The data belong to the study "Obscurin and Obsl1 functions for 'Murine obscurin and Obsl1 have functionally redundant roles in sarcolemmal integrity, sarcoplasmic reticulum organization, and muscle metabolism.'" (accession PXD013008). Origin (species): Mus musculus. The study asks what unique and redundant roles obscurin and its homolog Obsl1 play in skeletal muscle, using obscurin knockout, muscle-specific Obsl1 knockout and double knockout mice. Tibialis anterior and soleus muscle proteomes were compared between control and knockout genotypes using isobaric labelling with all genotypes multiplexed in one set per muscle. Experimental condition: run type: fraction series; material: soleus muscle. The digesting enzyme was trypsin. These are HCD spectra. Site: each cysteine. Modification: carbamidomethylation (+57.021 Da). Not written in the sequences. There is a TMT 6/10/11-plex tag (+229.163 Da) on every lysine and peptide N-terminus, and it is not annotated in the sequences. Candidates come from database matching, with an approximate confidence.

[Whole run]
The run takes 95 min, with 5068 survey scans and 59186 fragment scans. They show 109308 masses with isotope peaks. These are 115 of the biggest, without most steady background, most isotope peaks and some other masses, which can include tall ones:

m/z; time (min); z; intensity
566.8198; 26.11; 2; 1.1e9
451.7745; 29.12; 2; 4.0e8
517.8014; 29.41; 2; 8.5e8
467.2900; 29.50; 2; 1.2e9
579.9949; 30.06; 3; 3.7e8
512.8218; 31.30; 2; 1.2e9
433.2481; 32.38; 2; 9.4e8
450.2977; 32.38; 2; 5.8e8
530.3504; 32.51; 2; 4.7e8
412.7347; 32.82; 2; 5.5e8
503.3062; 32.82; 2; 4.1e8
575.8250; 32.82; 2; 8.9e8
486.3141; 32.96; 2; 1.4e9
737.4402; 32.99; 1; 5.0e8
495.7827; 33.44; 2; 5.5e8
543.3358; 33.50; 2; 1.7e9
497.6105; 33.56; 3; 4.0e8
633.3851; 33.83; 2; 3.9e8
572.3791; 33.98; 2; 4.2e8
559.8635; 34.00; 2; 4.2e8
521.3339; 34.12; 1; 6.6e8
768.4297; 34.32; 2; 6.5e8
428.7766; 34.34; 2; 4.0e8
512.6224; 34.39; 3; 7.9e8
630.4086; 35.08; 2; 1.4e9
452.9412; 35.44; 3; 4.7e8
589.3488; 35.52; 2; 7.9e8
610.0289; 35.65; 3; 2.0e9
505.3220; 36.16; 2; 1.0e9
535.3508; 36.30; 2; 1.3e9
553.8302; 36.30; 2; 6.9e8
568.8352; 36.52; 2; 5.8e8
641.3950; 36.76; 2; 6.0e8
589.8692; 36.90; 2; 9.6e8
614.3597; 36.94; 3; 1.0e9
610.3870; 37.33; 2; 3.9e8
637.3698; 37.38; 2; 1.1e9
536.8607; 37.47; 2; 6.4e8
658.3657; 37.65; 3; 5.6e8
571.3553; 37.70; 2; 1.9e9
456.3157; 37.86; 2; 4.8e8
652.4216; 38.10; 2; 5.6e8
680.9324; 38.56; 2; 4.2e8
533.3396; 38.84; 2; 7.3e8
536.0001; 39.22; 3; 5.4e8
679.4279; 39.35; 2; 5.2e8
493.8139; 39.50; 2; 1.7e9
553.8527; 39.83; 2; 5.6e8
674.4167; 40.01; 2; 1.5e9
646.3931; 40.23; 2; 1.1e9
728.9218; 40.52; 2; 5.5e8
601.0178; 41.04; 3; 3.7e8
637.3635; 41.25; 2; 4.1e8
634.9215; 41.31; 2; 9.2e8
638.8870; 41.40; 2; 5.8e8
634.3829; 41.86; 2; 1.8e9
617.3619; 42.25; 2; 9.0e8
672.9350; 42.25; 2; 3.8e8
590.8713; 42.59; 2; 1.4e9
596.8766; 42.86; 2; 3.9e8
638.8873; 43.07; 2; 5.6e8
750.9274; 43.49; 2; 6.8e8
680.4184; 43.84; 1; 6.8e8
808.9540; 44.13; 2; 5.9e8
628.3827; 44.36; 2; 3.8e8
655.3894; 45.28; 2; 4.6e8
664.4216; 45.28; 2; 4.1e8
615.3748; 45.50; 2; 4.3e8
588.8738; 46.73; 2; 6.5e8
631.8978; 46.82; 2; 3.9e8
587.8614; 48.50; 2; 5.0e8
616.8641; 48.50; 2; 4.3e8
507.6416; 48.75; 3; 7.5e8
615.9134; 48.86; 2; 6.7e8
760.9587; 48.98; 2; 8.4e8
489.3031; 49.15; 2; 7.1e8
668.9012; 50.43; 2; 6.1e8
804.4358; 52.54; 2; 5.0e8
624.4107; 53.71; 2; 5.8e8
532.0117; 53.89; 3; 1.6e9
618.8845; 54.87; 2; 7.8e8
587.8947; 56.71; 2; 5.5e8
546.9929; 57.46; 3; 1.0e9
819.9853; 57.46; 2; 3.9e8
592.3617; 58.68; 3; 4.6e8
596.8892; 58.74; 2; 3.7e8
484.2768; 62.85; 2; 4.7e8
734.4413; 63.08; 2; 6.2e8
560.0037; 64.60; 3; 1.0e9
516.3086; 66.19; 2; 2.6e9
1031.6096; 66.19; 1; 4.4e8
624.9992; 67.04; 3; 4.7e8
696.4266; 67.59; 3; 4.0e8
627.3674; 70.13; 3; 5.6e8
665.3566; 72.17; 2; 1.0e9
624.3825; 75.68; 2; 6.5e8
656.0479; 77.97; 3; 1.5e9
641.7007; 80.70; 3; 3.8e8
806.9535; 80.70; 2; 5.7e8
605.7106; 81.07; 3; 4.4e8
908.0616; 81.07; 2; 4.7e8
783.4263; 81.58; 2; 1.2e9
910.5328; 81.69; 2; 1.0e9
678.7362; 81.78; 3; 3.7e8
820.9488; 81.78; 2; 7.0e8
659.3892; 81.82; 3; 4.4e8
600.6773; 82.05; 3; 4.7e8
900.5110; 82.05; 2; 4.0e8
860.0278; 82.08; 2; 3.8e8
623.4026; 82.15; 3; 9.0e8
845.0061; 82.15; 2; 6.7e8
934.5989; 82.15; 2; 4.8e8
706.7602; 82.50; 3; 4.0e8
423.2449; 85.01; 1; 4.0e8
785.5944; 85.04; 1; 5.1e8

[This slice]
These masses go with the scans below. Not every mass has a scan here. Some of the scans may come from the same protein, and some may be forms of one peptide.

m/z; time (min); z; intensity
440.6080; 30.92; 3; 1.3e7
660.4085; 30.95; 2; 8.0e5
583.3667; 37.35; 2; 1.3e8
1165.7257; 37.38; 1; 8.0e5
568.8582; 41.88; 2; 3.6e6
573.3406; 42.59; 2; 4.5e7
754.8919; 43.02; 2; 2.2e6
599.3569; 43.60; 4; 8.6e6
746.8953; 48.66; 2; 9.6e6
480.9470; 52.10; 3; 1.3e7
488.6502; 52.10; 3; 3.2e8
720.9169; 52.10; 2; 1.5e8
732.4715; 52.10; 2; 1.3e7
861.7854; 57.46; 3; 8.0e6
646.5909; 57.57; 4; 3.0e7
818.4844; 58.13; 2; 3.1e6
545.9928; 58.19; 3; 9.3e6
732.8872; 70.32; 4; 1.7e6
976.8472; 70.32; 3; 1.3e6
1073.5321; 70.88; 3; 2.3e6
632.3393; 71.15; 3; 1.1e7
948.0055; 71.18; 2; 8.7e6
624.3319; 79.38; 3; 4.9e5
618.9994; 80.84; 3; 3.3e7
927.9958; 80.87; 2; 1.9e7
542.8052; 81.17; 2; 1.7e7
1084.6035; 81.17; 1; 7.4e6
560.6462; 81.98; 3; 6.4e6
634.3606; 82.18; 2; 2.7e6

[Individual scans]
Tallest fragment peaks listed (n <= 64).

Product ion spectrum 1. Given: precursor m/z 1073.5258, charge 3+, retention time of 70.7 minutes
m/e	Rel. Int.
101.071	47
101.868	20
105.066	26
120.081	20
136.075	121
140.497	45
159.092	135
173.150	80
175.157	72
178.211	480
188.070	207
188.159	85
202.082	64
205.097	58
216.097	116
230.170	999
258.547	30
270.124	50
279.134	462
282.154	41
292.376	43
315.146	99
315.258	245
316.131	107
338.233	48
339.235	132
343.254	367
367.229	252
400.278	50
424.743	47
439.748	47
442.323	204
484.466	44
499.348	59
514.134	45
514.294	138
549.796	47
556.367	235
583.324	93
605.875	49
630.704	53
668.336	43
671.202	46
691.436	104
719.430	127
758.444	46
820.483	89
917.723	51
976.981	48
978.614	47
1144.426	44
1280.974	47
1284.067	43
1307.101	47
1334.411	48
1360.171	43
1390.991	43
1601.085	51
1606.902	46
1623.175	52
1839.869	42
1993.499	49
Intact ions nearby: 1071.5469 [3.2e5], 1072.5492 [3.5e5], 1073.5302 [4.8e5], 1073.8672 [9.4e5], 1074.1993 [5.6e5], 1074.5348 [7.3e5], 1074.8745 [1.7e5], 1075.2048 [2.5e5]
Call: no reliable match

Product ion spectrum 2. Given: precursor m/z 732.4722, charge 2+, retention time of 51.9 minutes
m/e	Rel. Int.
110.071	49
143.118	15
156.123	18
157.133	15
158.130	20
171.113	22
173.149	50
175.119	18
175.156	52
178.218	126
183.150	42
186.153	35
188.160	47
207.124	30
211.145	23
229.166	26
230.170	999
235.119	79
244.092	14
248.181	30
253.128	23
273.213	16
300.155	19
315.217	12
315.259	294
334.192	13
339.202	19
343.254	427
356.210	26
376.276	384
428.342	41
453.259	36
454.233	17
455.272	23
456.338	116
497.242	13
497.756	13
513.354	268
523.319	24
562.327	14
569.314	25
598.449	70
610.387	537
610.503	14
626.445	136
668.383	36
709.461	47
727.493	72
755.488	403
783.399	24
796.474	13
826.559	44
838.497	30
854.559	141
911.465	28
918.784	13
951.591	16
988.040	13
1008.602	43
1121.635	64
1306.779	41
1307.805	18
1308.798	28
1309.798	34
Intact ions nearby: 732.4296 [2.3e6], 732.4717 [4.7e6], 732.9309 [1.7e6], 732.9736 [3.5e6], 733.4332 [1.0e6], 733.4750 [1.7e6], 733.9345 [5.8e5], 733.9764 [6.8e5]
Call: LIGIEVPHK, 99%
Protein: Sarcalumenin (Srl, Q7TQ48)
Labelled peaks: y1 at 376.276, y3 at 610.387, y4 at 709.461, y5 at 838.497, y7 at 1008.602, b1 at 343.254, b2 at 456.338, b3 at 513.354, b4 at 626.445, b5 at 755.488, b6 at 854.559, a1 at 315.259, a2 at 428.342, a4 at 598.449, a5 at 727.493, a6 at 826.559, internal IG-CO at 143.118, internal IG at 171.113, internal PH-CO at 207.124, internal PH at 235.119, internal GIE at 300.155, H immonium at 110.071, intact tag at 230.170

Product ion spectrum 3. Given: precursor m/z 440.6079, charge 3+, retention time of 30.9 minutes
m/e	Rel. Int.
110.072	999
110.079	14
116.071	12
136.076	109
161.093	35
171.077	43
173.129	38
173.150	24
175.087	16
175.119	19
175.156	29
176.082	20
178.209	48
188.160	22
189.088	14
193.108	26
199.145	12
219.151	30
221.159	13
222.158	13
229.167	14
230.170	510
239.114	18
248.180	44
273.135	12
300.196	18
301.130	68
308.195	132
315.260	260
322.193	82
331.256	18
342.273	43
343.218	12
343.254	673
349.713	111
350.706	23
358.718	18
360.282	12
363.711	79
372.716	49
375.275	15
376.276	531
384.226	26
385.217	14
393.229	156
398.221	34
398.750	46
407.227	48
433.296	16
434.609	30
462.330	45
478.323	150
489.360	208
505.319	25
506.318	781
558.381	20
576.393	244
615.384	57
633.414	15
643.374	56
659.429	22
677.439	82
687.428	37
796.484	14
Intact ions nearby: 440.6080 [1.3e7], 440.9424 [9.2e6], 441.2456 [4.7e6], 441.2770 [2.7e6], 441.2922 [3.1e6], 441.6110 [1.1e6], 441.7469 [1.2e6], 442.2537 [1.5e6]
Call: IYHTSIK, 99%
Protein: Sarcalumenin (Srl, Q7TQ48)
Labelled peaks: y1 at 376.276, y2 at 489.360, y3 at 576.393, y4 at 677.439, b1 at 343.254, b2 at 506.318, b3 at 643.374, b3^2 at 322.193, b4^2 at 372.716, y3-H2O at 558.381, y4-H2O at 659.429, y5-H2O at 796.484, y5-H2O^2 at 398.750, b4-H2O^2 at 363.711, b5-H2O^2 at 407.227, a1 at 315.260, a2 at 478.323, a3 at 615.384, prec-H2O^3 at 434.609, internal TS-CO at 161.093, internal TS-H2O at 171.077, internal TS at 189.088, internal HT at 239.114, internal YH-CO at 273.135, internal YH at 301.130, H immonium at 110.072, Y immonium at 136.076, intact tag at 230.170

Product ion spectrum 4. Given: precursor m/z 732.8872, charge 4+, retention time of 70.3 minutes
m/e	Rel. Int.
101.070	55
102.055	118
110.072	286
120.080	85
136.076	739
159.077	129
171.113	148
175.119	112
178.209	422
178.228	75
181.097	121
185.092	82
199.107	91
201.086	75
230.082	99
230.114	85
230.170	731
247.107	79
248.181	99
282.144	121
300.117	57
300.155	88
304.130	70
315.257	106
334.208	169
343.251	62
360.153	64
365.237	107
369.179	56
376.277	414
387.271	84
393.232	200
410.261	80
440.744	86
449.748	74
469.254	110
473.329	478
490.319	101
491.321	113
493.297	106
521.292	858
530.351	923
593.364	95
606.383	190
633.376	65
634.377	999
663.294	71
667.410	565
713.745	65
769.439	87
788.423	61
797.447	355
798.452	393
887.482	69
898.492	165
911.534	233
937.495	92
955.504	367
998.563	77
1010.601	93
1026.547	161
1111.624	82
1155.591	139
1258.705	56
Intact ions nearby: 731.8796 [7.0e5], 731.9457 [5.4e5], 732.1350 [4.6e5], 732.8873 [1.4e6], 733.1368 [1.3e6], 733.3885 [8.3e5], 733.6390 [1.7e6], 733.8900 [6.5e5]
Call: YQLYTGAEPTTSEFTVLMHGPK, 99%
Protein: Sarcalumenin (Srl, Q7TQ48)
Labelled peaks: y1 at 376.277, y2 at 473.329, y3 at 530.351, y4 at 667.410, y4^2 at 334.208, y5 at 798.452, y6 at 911.534, y7 at 1010.601, y12^2 at 788.423, y14^2 at 887.482, b1 at 393.232, b2 at 521.292, b3 at 634.377, b4 at 797.447, b5 at 898.492, b6 at 955.504, b7 at 1026.547, b8 at 1155.591, b6-H2O at 937.495, a1 at 365.237, a2 at 493.297, a3 at 606.383, internal TG at 159.077, internal PT-CO at 171.113, internal PT-H2O at 181.097, internal PT at 199.107, internal AE at 201.086, internal TGA at 230.114, internal PTT-H2O at 282.144, internal PTT at 300.155, internal PTTSEF at 663.294, Q immonium at 101.070, E immonium at 102.055, H immonium at 110.072, F immonium at 120.080, Y immonium at 136.076, intact tag at 230.170

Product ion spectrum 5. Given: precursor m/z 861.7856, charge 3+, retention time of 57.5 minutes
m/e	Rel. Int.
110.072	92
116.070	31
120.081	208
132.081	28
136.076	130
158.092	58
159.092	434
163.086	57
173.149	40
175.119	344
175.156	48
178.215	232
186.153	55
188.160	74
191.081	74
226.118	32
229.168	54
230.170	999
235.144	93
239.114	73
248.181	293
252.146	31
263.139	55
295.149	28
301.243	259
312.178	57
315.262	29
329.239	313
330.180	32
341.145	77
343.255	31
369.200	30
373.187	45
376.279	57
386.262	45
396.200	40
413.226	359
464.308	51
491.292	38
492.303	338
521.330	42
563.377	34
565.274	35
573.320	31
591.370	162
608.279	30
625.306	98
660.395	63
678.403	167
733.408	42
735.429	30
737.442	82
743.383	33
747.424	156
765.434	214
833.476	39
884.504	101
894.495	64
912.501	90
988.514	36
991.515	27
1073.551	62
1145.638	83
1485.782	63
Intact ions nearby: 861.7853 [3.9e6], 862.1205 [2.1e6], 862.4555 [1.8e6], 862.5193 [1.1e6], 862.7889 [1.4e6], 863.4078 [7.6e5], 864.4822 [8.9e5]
Call: VYVSSFWPQDYKPDTHR, 99%
Protein: Sarcalumenin (Srl, Q7TQ48)
Labelled peaks: y1 at 175.119, y2 at 312.178, y3 at 413.226, y5 at 625.306, y7^2 at 573.320, y10^2 at 743.383, b1 at 329.239, b2 at 492.303, b3 at 591.370, b4 at 678.403, b5 at 765.434, b6 at 912.501, y1-NH3 at 158.092, y2-NH3 at 295.149, y3-NH3 at 396.200, y5-NH3 at 608.279, b4-H2O at 660.395, b5-H2O at 747.424, b6-H2O at 894.495, a1 at 301.243, a2 at 464.308, a3 at 563.377, a5 at 737.442, a6 at 884.504, internal PQ at 226.118, internal YV-CO at 235.144, internal TH at 239.114, internal YV at 263.139, internal PQD at 341.145, internal YK at 521.330, internal DYKP at 733.408, H immonium at 110.072, F immonium at 120.081, Y immonium at 136.076, W immonium at 159.092, intact tag at 230.170

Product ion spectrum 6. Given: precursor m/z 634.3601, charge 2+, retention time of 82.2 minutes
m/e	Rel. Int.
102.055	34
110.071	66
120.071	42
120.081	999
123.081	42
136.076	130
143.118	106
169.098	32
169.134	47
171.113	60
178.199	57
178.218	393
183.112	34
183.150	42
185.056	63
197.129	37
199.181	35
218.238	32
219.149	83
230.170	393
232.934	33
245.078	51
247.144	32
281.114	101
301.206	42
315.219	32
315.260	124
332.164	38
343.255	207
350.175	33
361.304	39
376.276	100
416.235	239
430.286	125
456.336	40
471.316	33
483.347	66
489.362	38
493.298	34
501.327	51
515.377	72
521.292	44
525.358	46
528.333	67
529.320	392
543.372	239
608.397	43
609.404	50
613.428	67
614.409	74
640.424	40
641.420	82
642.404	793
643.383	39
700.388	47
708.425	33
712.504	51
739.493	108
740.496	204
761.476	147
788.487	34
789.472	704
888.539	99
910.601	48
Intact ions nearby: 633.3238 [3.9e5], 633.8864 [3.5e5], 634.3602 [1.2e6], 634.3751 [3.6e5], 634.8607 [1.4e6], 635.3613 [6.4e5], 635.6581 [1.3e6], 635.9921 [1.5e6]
Call: ADLIFVVFD, 99%
Protein: Sarcalumenin (Srl, Q7TQ48)
Labelled peaks: y2 at 281.114, b1 at 301.206, b2 at 416.235, b3 at 529.320, b4 at 642.404, b5 at 789.472, b6 at 888.539, a3 at 501.327, a4 at 614.409, a5 at 761.476, internal FV-CO at 219.149, internal FV at 247.144, F immonium at 120.081, intact tag at 230.170

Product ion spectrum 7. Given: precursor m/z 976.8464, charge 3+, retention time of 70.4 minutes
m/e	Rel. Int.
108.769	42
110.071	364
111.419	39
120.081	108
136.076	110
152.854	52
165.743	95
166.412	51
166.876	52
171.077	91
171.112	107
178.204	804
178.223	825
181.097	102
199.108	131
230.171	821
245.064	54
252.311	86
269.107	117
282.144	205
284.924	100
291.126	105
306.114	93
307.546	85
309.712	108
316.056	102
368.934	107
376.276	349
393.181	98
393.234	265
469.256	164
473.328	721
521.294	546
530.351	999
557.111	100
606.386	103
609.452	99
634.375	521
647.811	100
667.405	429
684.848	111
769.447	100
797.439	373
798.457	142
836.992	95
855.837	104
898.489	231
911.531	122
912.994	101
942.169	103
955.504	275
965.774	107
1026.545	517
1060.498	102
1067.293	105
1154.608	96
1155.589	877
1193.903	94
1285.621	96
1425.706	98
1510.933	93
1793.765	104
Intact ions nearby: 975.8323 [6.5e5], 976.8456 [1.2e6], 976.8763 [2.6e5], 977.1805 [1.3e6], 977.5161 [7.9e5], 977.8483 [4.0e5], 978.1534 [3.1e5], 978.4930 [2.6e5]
The same neutral mass as scan 4, in a different charge state and at about the same time. Shared peaks include that scan's b7, b8, y1, y2, y3, y4, y5 and y6.
Call: YQLYTGAEPTTSEFTVLMHGPK, 99%
Protein: Sarcalumenin (Srl, Q7TQ48)
Labelled peaks: y1 at 376.276, y2 at 473.328, y3 at 530.351, y4 at 667.405, y5 at 798.457, y6 at 911.531, b1 at 393.234, b2 at 521.294, b3 at 634.375, b4 at 797.439, b5 at 898.489, b6 at 955.504, b7 at 1026.545, b8 at 1155.589, a3 at 606.386, a4 at 769.447, internal PT-CO at 171.112, internal PT-H2O at 181.097, internal PT at 199.108, internal MH at 269.107, H immonium at 110.071, F immonium at 120.081, Y immonium at 136.076, intact tag at 230.171

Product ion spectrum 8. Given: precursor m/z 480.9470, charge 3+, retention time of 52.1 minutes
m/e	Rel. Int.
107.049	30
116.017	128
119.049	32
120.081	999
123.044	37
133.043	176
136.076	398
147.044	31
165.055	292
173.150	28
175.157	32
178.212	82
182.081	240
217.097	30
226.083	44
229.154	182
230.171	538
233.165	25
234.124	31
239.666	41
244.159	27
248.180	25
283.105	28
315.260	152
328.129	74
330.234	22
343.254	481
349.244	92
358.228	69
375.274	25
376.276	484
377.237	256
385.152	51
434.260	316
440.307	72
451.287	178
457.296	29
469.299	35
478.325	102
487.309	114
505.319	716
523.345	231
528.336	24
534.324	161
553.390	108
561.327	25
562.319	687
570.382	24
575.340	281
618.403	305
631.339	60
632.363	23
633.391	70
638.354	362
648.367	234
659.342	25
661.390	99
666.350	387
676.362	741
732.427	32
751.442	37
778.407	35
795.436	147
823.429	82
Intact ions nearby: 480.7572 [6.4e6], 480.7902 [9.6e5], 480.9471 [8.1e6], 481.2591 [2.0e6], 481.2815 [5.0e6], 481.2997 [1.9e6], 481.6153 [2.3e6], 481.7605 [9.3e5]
Call: FGQNFLEK, 99%
Protein: Sarcalumenin (Srl, Q7TQ48)
Labelled peaks: y1 at 376.276, y2 at 505.319, y3 at 618.403, b1 at 377.237, b2 at 434.260, b3 at 562.319, b4 at 676.362, b5 at 823.429, y2-H2O at 487.309, y2-H2O^2 at 244.159, b4-NH3 at 659.342, a1 at 349.244, a3 at 534.324, a4 at 648.367, a5 at 795.436, F immonium at 120.081, intact tag at 230.171

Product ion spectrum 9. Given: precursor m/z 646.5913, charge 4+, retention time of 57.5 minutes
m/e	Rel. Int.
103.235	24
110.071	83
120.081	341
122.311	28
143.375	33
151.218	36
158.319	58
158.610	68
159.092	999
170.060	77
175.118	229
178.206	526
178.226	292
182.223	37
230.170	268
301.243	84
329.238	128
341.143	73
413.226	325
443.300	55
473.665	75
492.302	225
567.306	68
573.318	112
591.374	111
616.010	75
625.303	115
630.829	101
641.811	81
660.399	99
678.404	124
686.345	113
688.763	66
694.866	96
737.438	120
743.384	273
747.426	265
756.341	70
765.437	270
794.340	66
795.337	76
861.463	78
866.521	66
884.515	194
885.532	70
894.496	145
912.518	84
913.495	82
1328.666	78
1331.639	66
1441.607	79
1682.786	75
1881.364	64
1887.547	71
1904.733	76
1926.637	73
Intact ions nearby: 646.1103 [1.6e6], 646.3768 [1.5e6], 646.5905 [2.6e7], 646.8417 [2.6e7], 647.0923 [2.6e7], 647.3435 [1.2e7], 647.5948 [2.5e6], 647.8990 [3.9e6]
The same neutral mass as scan 5, at another charge and at about the same time. The peaks in common include that scan's b4, b5, b6, y1, y3, y5, y7^2 and y10^2.
Call: VYVSSFWPQDYKPDTHR, 99%
Protein: Sarcalumenin (Srl, Q7TQ48)
Labelled peaks: y1 at 175.118, y3 at 413.226, y5 at 625.303, y7^2 at 573.318, y8^2 at 630.829, y9^2 at 694.866, y10^2 at 743.384, b1 at 329.238, b2 at 492.302, b3 at 591.374, b4 at 678.404, b5 at 765.437, b6 at 912.518, y9-NH3^2 at 686.345, b4-H2O at 660.399, b5-H2O at 747.426, b6-H2O at 894.496, a1 at 301.243, a5 at 737.438, internal PQD at 341.143, internal PQDYK at 861.463, H immonium at 110.071, F immonium at 120.081, W immonium at 159.092, intact tag at 230.170

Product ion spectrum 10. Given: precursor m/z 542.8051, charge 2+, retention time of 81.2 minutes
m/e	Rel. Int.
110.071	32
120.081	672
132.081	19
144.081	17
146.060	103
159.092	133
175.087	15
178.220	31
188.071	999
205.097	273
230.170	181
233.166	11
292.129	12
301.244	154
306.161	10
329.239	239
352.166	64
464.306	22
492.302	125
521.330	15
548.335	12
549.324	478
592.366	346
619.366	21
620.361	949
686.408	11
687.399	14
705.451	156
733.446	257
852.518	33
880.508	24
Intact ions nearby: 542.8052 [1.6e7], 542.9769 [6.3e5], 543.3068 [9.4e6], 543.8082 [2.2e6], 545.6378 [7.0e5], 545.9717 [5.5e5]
Call: VYGALFW, 99%
Protein: Sarcalumenin (Srl, Q7TQ48)
Labelled peaks: y1 at 205.097, y2 at 352.166, b1 at 329.239, b2 at 492.302, b3 at 549.324, b4 at 620.361, b5 at 733.446, b6 at 880.508, a1 at 301.244, a2 at 464.306, a3 at 521.330, a4 at 592.366, a5 at 705.451, a6 at 852.518, internal YGA at 292.129, F immonium at 120.081, W immonium at 159.092, intact tag at 230.170

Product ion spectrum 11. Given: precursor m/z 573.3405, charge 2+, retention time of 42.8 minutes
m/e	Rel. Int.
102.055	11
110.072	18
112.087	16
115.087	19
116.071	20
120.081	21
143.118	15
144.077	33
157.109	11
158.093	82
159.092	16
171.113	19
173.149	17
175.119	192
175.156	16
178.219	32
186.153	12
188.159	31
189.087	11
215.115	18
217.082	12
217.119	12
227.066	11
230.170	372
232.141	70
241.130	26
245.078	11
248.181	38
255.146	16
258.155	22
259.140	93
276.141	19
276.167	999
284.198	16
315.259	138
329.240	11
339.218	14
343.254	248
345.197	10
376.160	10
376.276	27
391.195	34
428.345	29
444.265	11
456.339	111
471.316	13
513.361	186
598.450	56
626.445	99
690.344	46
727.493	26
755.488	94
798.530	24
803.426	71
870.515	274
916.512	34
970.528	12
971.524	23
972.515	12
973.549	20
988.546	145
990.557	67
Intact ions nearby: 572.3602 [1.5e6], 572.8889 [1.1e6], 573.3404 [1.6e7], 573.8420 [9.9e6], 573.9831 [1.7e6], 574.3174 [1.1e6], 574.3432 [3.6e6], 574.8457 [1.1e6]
Call: LLGLEDTR, 99%
Protein: Sarcalumenin (Srl, Q7TQ48)
Labelled peaks: y1 at 175.119, y2 at 276.167, y3 at 391.195, y6 at 690.344, y7 at 803.426, b1 at 343.254, b2 at 456.339, b3 at 513.361, b4 at 626.445, b5 at 755.488, b6 at 870.515, y1-H2O at 157.109, y1-NH3 at 158.093, y2-H2O at 258.155, y2-NH3 at 259.140, a1 at 315.259, a2 at 428.345, a4 at 598.450, a5 at 727.493, internal LG-CO at 143.118, internal LG at 171.113, internal DT-CO at 189.087, internal DT at 217.082, internal ED-H2O at 227.066, internal ED at 245.078, internal LGL at 284.198, E immonium at 102.055, R-NH3 immonium at 112.087, intact tag at 230.170

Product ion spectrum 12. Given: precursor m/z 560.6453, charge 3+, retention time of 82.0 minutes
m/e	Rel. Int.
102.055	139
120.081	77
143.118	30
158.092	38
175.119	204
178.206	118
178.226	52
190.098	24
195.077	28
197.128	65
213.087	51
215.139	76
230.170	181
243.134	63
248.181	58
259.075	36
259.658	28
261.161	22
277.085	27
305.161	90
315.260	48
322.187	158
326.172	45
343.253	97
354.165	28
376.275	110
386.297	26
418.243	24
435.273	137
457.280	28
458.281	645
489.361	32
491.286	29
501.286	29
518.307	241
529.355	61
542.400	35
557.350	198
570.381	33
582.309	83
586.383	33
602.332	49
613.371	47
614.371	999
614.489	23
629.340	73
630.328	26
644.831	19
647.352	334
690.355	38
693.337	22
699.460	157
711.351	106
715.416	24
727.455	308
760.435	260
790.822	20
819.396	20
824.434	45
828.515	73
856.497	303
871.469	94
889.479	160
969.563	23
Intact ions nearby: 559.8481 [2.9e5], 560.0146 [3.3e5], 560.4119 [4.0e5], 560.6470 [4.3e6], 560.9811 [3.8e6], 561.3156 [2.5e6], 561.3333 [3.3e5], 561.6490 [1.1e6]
Call: LDVGLELEM[+15.9949]LFR, 99%
Protein: Sarcalumenin (Srl, Q7TQ48)
Labelled peaks: y1 at 175.119, y2 at 322.187, y3 at 435.273, y4 at 582.309, y5 at 711.351, y6 at 824.434, b1 at 343.253, b2 at 458.281, b3 at 557.350, b4 at 614.371, b5 at 727.455, b6 at 856.497, y1-NH3 at 158.092, y2-NH3 at 305.161, y3-NH3 at 418.243, y4-CH4SO at 518.307, y5-CH4SO at 647.352, y5-H2O at 693.337, y6-CH4SO at 760.435, y7-CH4SO at 889.479, a1 at 315.260, a3 at 529.355, a5 at 699.460, internal LE-CO at 215.139, internal LE at 243.134, internal EM[+15.9949]-H2O at 259.075, internal LF at 261.161, internal EM[+15.9949] at 277.085, E immonium at 102.055, F immonium at 120.081, intact tag at 230.170

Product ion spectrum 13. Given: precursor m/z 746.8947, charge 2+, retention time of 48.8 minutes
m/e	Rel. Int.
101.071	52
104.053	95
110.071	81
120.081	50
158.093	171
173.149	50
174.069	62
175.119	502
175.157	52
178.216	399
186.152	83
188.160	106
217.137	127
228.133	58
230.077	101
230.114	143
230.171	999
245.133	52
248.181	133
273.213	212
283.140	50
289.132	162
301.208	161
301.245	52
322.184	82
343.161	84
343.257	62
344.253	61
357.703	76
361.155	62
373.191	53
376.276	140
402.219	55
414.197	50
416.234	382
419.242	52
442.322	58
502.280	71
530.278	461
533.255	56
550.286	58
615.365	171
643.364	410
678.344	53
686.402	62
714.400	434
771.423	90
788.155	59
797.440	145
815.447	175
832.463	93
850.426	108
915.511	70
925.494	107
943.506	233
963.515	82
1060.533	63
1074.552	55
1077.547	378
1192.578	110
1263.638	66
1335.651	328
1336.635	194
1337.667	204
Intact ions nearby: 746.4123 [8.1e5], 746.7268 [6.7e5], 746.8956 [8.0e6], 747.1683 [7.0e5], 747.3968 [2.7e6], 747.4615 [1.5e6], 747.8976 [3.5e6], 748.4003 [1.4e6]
Call: ADNLATQMLMR, 99%
Protein: Sarcalumenin (Srl, Q7TQ48)
Labelled peaks: y1 at 175.119, y3 at 419.242, y4 at 550.286, y5 at 678.344, y7 at 850.426, y8 at 963.515, y9 at 1077.547, y10 at 1192.578, b1 at 301.208, b2 at 416.234, b3 at 530.278, b4 at 643.364, b5 at 714.400, b6 at 815.447, b7 at 943.506, b8 at 1074.552, y1-NH3 at 158.093, y2-NH3 at 289.132, y3-NH3 at 402.219, y4-NH3 at 533.255, y9-NH3 at 1060.533, b6-H2O at 797.440, b7-H2O at 925.494, a1 at 273.213, a3 at 502.280, a4 at 615.365, a5 at 686.402, a7 at 915.511, internal ML-CO at 217.137, internal NL at 228.133, internal DN at 230.077, internal TQ at 230.114, internal ML at 245.133, internal DNL at 343.161, internal TQM at 361.155, internal QML at 373.191, internal DNLA at 414.197, Q immonium at 101.071, M immonium at 104.053, intact tag at 230.171

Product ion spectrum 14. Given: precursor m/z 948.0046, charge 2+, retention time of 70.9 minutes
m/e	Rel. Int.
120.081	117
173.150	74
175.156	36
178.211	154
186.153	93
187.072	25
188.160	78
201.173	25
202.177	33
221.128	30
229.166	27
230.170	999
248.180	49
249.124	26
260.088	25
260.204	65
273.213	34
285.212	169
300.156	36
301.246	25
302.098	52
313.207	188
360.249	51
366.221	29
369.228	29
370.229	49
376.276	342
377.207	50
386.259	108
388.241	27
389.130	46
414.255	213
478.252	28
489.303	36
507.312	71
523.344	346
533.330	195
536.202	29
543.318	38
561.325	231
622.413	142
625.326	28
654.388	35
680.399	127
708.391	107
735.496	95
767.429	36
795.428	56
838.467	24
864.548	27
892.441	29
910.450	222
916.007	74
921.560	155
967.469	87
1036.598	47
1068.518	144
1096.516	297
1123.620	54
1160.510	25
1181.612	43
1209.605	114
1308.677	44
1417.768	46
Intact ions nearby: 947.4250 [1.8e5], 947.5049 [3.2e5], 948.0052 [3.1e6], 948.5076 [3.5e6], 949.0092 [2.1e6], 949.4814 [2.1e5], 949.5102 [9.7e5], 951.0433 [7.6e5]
Call: M[+15.9949]TFFSDGELVFK, 99%
Protein: Sarcalumenin (Srl, Q7TQ48)
Labelled peaks: y1 at 376.276, y2 at 523.344, y3 at 622.413, y4 at 735.496, y5 at 864.548, y6 at 921.560, y7 at 1036.598, y8 at 1123.620, y10 at 1417.768, b1 at 377.207, b2 at 478.252, b3 at 625.326, b8 at 1160.510, b2-CH4SO at 414.255, b3-CH4SO at 561.325, b4-CH4SO at 708.391, b5-CH4SO at 795.428, b6-CH4SO at 910.450, b7-CH4SO at 967.469, b8-CH4SO at 1096.516, b9-CH4SO at 1209.605, b10-CH4SO at 1308.677, prec-CH4SO^2 at 916.007, internal SDG at 260.088, internal GEL at 300.156, internal DGE at 302.098, internal SDGE at 389.130, F immonium at 120.081, intact tag at 230.170

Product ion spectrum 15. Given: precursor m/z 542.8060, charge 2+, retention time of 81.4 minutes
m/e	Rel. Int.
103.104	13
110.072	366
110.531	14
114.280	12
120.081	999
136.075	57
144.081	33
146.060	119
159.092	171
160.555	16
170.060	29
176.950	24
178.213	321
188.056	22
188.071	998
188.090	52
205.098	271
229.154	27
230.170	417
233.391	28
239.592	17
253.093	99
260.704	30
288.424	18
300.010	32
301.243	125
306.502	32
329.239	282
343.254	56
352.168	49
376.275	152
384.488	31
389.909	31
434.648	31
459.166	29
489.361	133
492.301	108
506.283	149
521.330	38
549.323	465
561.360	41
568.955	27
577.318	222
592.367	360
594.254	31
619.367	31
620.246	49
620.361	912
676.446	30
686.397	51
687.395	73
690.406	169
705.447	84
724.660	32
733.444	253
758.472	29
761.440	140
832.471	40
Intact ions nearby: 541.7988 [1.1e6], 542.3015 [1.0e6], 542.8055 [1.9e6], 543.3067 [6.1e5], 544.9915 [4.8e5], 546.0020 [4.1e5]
Same precursor as scan 10 and at about the same time. The peaks in common include that scan's b1, b2, b3, b4, b5, y1 and y2.
Call: VYGALFW, 98%
Protein: Sarcalumenin (Srl, Q7TQ48)
Labelled peaks: y1 at 205.098, y2 at 352.168, b1 at 329.239, b2 at 492.301, b3 at 549.323, b4 at 620.361, b5 at 733.444, a1 at 301.243, a3 at 521.330, a4 at 592.367, a5 at 705.447, F immonium at 120.081, Y immonium at 136.075, W immonium at 159.092, intact tag at 230.170

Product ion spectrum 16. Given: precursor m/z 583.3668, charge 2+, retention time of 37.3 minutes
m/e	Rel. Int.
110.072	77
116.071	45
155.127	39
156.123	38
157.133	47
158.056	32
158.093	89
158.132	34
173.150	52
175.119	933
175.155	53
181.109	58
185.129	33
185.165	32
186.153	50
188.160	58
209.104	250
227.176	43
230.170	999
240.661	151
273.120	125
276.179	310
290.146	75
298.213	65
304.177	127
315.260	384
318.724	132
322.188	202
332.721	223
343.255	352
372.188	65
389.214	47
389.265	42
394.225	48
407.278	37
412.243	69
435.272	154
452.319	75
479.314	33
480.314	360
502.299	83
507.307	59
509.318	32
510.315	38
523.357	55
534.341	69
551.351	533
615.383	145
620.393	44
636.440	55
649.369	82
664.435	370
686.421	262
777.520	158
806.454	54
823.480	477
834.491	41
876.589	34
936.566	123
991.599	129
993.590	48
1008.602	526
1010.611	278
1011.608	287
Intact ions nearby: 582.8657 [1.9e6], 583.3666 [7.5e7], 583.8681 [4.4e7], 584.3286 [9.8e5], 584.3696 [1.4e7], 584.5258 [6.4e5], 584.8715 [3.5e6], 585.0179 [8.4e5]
Call: IHALLVDR, 99%
Protein: Sarcalumenin (Srl, Q7TQ48)
Labelled peaks: y1 at 175.119, y2 at 290.146, y3 at 389.214, y4 at 502.299, y5 at 615.383, y6 at 686.421, y7 at 823.480, y7^2 at 412.243, b1 at 343.255, b2 at 480.314, b3 at 551.351, b4 at 664.435, b4^2 at 332.721, b5 at 777.520, b5^2 at 389.265, b6 at 876.589, y1-NH3 at 158.093, y2-NH3 at 273.120, y3-NH3 at 372.188, y7-NH3 at 806.454, a1 at 315.260, a2 at 452.319, a3 at 523.357, a4 at 636.440, internal AL-CO at 157.133, internal HA-CO at 181.109, internal AL at 185.129, internal HA at 209.104, internal LL at 227.176, internal ALL at 298.213, internal HAL at 322.188, internal HALL at 435.272, H immonium at 110.072, intact tag at 230.170

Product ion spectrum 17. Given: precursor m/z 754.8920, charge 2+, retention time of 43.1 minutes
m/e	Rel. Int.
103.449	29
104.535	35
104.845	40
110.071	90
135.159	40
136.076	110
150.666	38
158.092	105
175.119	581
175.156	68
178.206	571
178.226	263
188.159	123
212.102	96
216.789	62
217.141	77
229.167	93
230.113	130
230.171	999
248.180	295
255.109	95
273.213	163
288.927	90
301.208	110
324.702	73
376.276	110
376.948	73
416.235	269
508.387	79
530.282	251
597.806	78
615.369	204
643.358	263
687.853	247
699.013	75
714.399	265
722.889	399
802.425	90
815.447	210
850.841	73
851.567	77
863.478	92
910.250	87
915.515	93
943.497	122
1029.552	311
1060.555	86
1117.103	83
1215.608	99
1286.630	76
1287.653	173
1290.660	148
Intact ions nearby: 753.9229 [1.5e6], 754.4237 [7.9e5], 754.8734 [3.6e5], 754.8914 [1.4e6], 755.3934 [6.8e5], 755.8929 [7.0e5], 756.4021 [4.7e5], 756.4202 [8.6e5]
Relative to scan 13, this peptide measures about 15.99 Da heavier. The peaks in common include scan 13's b1, b2, b3, b4, b5, b6, b7 and y1.
Call: ADNLATQM[+15.9949]LMR, 60%; alternatively ADNLATQMLM[+15.9949]R, 35%
Positional isomers that this scan does not fully resolve.
Protein: Sarcalumenin (Srl, Q7TQ48)
Labelled peaks for the leading candidate: y1 at 175.119, b1 at 301.208, b2 at 416.235, b3 at 530.282, b4 at 643.358, b5 at 714.399, b6 at 815.447, b7 at 943.497, y1-NH3 at 158.092, y7-CH4SO at 802.425, y9-CH4SO at 1029.552, a1 at 273.213, a4 at 615.369, a7 at 915.515, prec-CH4SO^2 at 722.889, intact tag at 230.171

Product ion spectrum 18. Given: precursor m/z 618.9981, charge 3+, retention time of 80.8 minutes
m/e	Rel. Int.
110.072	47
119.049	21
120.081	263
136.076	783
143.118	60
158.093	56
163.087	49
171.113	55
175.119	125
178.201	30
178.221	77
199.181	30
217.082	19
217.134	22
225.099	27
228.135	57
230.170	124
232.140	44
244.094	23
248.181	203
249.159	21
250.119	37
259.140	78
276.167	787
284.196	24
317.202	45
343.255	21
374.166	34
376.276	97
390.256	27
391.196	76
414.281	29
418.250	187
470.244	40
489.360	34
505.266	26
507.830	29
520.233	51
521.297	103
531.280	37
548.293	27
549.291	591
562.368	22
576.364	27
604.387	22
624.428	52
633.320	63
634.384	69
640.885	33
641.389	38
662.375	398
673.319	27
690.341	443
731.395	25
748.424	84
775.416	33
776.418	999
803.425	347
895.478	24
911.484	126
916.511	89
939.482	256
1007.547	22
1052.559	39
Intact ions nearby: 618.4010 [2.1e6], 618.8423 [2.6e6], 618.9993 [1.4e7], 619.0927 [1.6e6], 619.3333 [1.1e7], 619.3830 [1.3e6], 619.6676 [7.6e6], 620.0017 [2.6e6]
Compared with scan 11, the neutral mass is about 709.31 Da heavier. The peaks in common include scan 11's y1, y2, y3, y6 and y7. Moved by the same mass: that scan's b1 to 1052.559 (b7 here).
Call: STMINYLLGLEDTR, 99%
Protein: Sarcalumenin (Srl, Q7TQ48)
Labelled peaks: y1 at 175.119, y2 at 276.167, y3 at 391.196, y4 at 520.233, y5 at 633.320, y6 at 690.341, y7 at 803.425, y8 at 916.511, b1 at 317.202, b2 at 418.250, b3 at 549.291, b4 at 662.375, b5 at 776.418, b6 at 939.482, b7 at 1052.559, y1-NH3 at 158.093, y2-NH3 at 259.140, y3-NH3 at 374.166, y6-NH3 at 673.319, b3-H2O at 531.280, a2 at 390.256, a3 at 521.297, a4 at 634.384, a5 at 748.424, a6 at 911.484, internal LG-CO at 143.118, internal LG at 171.113, internal DT at 217.082, internal IN at 228.135, internal LLG at 284.196, Y immonium at 136.076, intact tag at 230.170

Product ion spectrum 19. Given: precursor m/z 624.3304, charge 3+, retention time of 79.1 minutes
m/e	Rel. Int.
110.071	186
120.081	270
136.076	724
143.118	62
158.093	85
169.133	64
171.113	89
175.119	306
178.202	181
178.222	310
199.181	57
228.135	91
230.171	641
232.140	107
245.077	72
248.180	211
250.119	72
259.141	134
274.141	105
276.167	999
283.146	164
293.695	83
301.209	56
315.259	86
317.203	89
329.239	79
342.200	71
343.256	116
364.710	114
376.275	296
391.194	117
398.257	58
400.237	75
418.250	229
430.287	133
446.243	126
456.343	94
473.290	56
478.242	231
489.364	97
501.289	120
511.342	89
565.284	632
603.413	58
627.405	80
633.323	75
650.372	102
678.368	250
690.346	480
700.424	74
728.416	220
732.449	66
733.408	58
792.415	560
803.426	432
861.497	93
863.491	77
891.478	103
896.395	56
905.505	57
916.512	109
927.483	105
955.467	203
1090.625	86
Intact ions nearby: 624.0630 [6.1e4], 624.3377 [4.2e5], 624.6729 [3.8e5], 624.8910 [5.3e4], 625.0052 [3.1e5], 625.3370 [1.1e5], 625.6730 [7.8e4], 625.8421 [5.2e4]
Compared with scan 18, this peptide measures about 16.00 Da heavier. Shared peaks include scan 18's b2, y1, y2, y3, y5, y6, y7 and y8. Shifted by that mass: scan 18's b3 to 565.284, b4 to 678.368, b5 to 792.415, b6 to 955.467.
Call: STM[+15.9949]INYLLGLEDTR, 99%
Protein: Sarcalumenin (Srl, Q7TQ48)
Labelled peaks: y1 at 175.119, y2 at 276.167, y3 at 391.194, y5 at 633.323, y6 at 690.346, y7 at 803.426, y8 at 916.512, b1 at 317.203, b2 at 418.250, b3 at 565.284, b4 at 678.368, b5 at 792.415, b6 at 955.467, y1-NH3 at 158.093, y2-NH3 at 259.141, b2-H2O at 400.237, b3-CH4SO at 501.289, b5-CH4SO at 728.416, b6-CH4SO at 891.478, a4 at 650.372, a6 at 927.483, internal LG-CO at 143.118, internal LG at 171.113, internal IN at 228.135, internal ED at 245.077, Y immonium at 136.076, intact tag at 230.171

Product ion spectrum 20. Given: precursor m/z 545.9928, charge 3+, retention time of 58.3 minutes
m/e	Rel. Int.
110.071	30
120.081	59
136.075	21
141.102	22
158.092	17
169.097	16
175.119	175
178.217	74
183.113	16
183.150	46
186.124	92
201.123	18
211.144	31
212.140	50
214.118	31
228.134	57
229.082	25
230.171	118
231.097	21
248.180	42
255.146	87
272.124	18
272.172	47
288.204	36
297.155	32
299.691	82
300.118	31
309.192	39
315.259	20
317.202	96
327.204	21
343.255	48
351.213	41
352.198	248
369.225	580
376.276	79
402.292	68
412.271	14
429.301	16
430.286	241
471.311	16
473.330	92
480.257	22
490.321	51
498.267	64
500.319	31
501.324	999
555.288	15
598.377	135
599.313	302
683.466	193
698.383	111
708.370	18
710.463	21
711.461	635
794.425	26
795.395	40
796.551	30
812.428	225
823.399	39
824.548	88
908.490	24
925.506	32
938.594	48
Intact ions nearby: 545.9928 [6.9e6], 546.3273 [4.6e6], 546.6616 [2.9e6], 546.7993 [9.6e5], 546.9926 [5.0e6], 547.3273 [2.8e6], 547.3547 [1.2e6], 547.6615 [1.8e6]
Call: SLAPLINVTEPPR, 99%
Protein: Sarcalumenin (Srl, Q7TQ48)
Labelled peaks: y1 at 175.119, y2 at 272.172, y3 at 369.225, y4 at 498.267, y5 at 599.313, y6 at 698.383, y7 at 812.428, y8 at 925.506, b1 at 317.202, b2 at 430.286, b3 at 501.324, b4 at 598.377, b5 at 711.461, b6 at 824.548, b7 at 938.594, y1-NH3 at 158.092, y2-NH3 at 255.146, y3-H2O at 351.213, y3-NH3 at 352.198, y4-H2O at 480.257, y7-NH3 at 795.395, y8-NH3 at 908.490, a2 at 402.292, a3 at 473.330, a5 at 683.466, a6 at 796.551, internal AP-CO at 141.102, internal AP at 169.097, internal VT-H2O at 183.113, internal PL-CO at 183.150, internal NV-CO at 186.124, internal VT at 201.123, internal PL at 211.144, internal NV at 214.118, internal IN at 228.134, internal TE at 231.097, internal INV at 327.204, intact tag at 230.171

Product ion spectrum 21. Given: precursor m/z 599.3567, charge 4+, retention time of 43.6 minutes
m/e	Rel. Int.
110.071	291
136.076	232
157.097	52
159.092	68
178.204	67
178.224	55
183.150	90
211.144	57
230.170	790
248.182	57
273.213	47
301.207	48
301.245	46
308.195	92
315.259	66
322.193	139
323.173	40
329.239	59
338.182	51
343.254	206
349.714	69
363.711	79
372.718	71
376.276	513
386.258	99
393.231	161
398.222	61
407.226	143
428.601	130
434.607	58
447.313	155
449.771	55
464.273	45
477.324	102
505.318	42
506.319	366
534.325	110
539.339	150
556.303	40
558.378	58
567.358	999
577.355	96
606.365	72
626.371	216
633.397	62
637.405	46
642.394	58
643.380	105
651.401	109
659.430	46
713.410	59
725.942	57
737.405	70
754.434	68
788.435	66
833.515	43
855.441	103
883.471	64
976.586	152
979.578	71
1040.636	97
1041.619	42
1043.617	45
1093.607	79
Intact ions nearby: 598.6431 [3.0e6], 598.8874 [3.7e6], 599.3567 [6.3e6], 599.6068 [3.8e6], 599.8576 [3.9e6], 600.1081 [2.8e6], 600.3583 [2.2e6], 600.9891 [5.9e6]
Relative to scan 3, this peptide measures about 1074.60 Da heavier. Shared peaks include that scan's b1, b2, b3, b3^2, b4^2 and y1.
Call: IYHTSIKPLEQSYK, 99%
Protein: Sarcalumenin (Srl, Q7TQ48)
Labelled peaks: y1 at 376.276, y2 at 539.339, y3 at 626.371, y4 at 754.434, y5 at 883.471, y7 at 1093.607, y8^2 at 725.942, b1 at 343.254, b2 at 506.319, b3 at 643.380, b3^2 at 322.193, b4^2 at 372.718, b7^2 at 651.401, b7^3 at 434.607, y4-NH3 at 737.405, b4-H2O^2 at 363.711, b5-H2O^2 at 407.226, b7-H2O^2 at 642.394, a1 at 315.259, internal SIK at 558.378, internal TSIK at 659.430, H immonium at 110.071, Y immonium at 136.076, intact tag at 230.170

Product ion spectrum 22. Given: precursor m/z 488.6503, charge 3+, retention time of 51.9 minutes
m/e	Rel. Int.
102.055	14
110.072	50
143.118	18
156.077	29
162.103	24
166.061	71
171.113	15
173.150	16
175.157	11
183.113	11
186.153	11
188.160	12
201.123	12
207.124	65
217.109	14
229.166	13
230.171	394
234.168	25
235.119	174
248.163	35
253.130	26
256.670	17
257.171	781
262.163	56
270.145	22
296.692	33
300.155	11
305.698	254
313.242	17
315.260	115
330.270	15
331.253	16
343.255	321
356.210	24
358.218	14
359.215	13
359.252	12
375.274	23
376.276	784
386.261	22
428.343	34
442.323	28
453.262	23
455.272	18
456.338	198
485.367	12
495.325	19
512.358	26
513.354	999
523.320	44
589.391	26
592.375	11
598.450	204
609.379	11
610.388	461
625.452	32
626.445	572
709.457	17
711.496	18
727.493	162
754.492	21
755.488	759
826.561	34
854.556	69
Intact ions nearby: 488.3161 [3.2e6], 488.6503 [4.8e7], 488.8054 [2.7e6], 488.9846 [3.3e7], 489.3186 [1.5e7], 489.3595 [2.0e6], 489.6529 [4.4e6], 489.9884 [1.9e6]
Same neutral mass as scan 2, at another charge and at about the same time. The peaks in common include that scan's b1, b2, b4, b5, b6, y1, y3 and y4.
Call: LIGIEVPHK, 99%
Protein: Sarcalumenin (Srl, Q7TQ48)
Labelled peaks: y1 at 376.276, y2^2 at 257.171, y3 at 610.388, y3^2 at 305.698, y4 at 709.457, b1 at 343.255, b2 at 456.338, b4 at 626.445, b5 at 755.488, b6 at 854.556, y1-NH3 at 359.252, y2-H2O at 495.325, y3-H2O at 592.375, a1 at 315.260, a2 at 428.343, a3 at 485.367, a4 at 598.450, a5 at 727.493, a6 at 826.561, internal IG-CO at 143.118, internal IG at 171.113, internal PH-CO at 207.124, internal PH at 235.119, internal GIE at 300.155, E immonium at 102.055, H immonium at 110.072, intact tag at 230.171

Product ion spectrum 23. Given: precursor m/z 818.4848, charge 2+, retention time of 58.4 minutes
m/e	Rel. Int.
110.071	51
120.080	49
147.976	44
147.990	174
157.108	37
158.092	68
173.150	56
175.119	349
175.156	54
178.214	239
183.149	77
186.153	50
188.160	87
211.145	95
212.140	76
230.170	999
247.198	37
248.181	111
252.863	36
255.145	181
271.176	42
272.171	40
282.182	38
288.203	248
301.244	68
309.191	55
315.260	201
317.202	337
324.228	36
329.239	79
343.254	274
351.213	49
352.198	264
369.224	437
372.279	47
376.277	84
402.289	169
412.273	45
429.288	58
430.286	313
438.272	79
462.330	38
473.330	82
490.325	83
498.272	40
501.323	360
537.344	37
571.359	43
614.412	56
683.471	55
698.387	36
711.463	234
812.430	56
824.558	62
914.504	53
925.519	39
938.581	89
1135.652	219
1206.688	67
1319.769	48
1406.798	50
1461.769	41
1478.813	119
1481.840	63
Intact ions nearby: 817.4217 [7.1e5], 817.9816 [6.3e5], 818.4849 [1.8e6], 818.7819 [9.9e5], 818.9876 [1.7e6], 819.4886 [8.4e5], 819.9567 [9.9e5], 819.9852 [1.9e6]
Same neutral mass as scan 20, in a different charge state and at about the same time. Recurring here: that scan's b7, y1, y2, y3, y4, y6, y7 and y8.
Call: SLAPLINVTEPPR, 99%
Protein: Sarcalumenin (Srl, Q7TQ48)
Labelled peaks: y1 at 175.119, y2 at 272.171, y3 at 369.224, y4 at 498.272, y6 at 698.387, y7 at 812.430, y8 at 925.519, y10 at 1135.652, y11 at 1206.688, y12 at 1319.769, b1 at 317.202, b2 at 430.286, b3 at 501.323, b5 at 711.463, b6 at 824.558, b7 at 938.581, y1-H2O at 157.108, y1-NH3 at 158.092, y2-NH3 at 255.145, y3-H2O at 351.213, y3-NH3 at 352.198, b2-H2O at 412.273, a2 at 402.289, a3 at 473.330, a5 at 683.471, internal PL-CO at 183.149, internal PL at 211.145, internal LAP at 282.182, internal PLI at 324.228, internal PLIN at 438.272, internal PLINV at 537.344, intact tag at 230.170

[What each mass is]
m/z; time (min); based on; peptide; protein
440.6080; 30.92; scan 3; IYHTSIK; Srl
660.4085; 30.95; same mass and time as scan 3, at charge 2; IYHTSIK; Srl
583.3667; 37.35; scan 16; IHALLVDR; Srl
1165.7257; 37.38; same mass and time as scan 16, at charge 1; IHALLVDR; Srl
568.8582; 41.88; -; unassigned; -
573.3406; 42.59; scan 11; LLGLEDTR; Srl
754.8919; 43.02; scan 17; ADNLATQM[+15.9949]LMR (site uncertain); Srl
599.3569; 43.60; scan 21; IYHTSIKPLEQSYK; Srl
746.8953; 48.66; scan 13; ADNLATQMLMR; Srl
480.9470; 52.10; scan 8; FGQNFLEK; Srl
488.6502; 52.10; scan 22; LIGIEVPHK; Srl
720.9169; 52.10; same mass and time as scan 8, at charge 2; FGQNFLEK; Srl
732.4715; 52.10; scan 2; LIGIEVPHK; Srl
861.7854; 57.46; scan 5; VYVSSFWPQDYKPDTHR; Srl
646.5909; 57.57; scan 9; VYVSSFWPQDYKPDTHR; Srl
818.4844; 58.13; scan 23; SLAPLINVTEPPR; Srl
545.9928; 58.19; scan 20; SLAPLINVTEPPR; Srl
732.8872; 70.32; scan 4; YQLYTGAEPTTSEFTVLMHGPK; Srl
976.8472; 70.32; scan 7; YQLYTGAEPTTSEFTVLMHGPK; Srl
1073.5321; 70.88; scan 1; unassigned; -
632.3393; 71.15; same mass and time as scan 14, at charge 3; M[+15.9949]TFFSDGELVFK; Srl
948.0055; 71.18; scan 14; M[+15.9949]TFFSDGELVFK; Srl
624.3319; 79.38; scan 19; STM[+15.9949]INYLLGLEDTR; Srl
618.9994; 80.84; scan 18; STMINYLLGLEDTR; Srl
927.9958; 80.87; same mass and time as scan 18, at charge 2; STMINYLLGLEDTR; Srl
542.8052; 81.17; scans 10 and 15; VYGALFW; Srl
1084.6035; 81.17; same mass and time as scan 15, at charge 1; VYGALFW; Srl
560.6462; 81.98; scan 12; LDVGLELEM[+15.9949]LFR; Srl
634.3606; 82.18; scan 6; ADLIFVVFD; Srl

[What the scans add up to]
- Scans 2, 3, 4, 5, 6, 7, 8, 9, 10, 11, 12, 13, 14, 15, 16, 17, 18, 19, 20, 21, 22 and 23: 15 peptides of Sarcalumenin (Srl, Q7TQ48). These scans cover residues 62-75, 106-141, 164-180, 217-225, 229-240, 256-303, 341-348 and 357-368 of its 472 residues.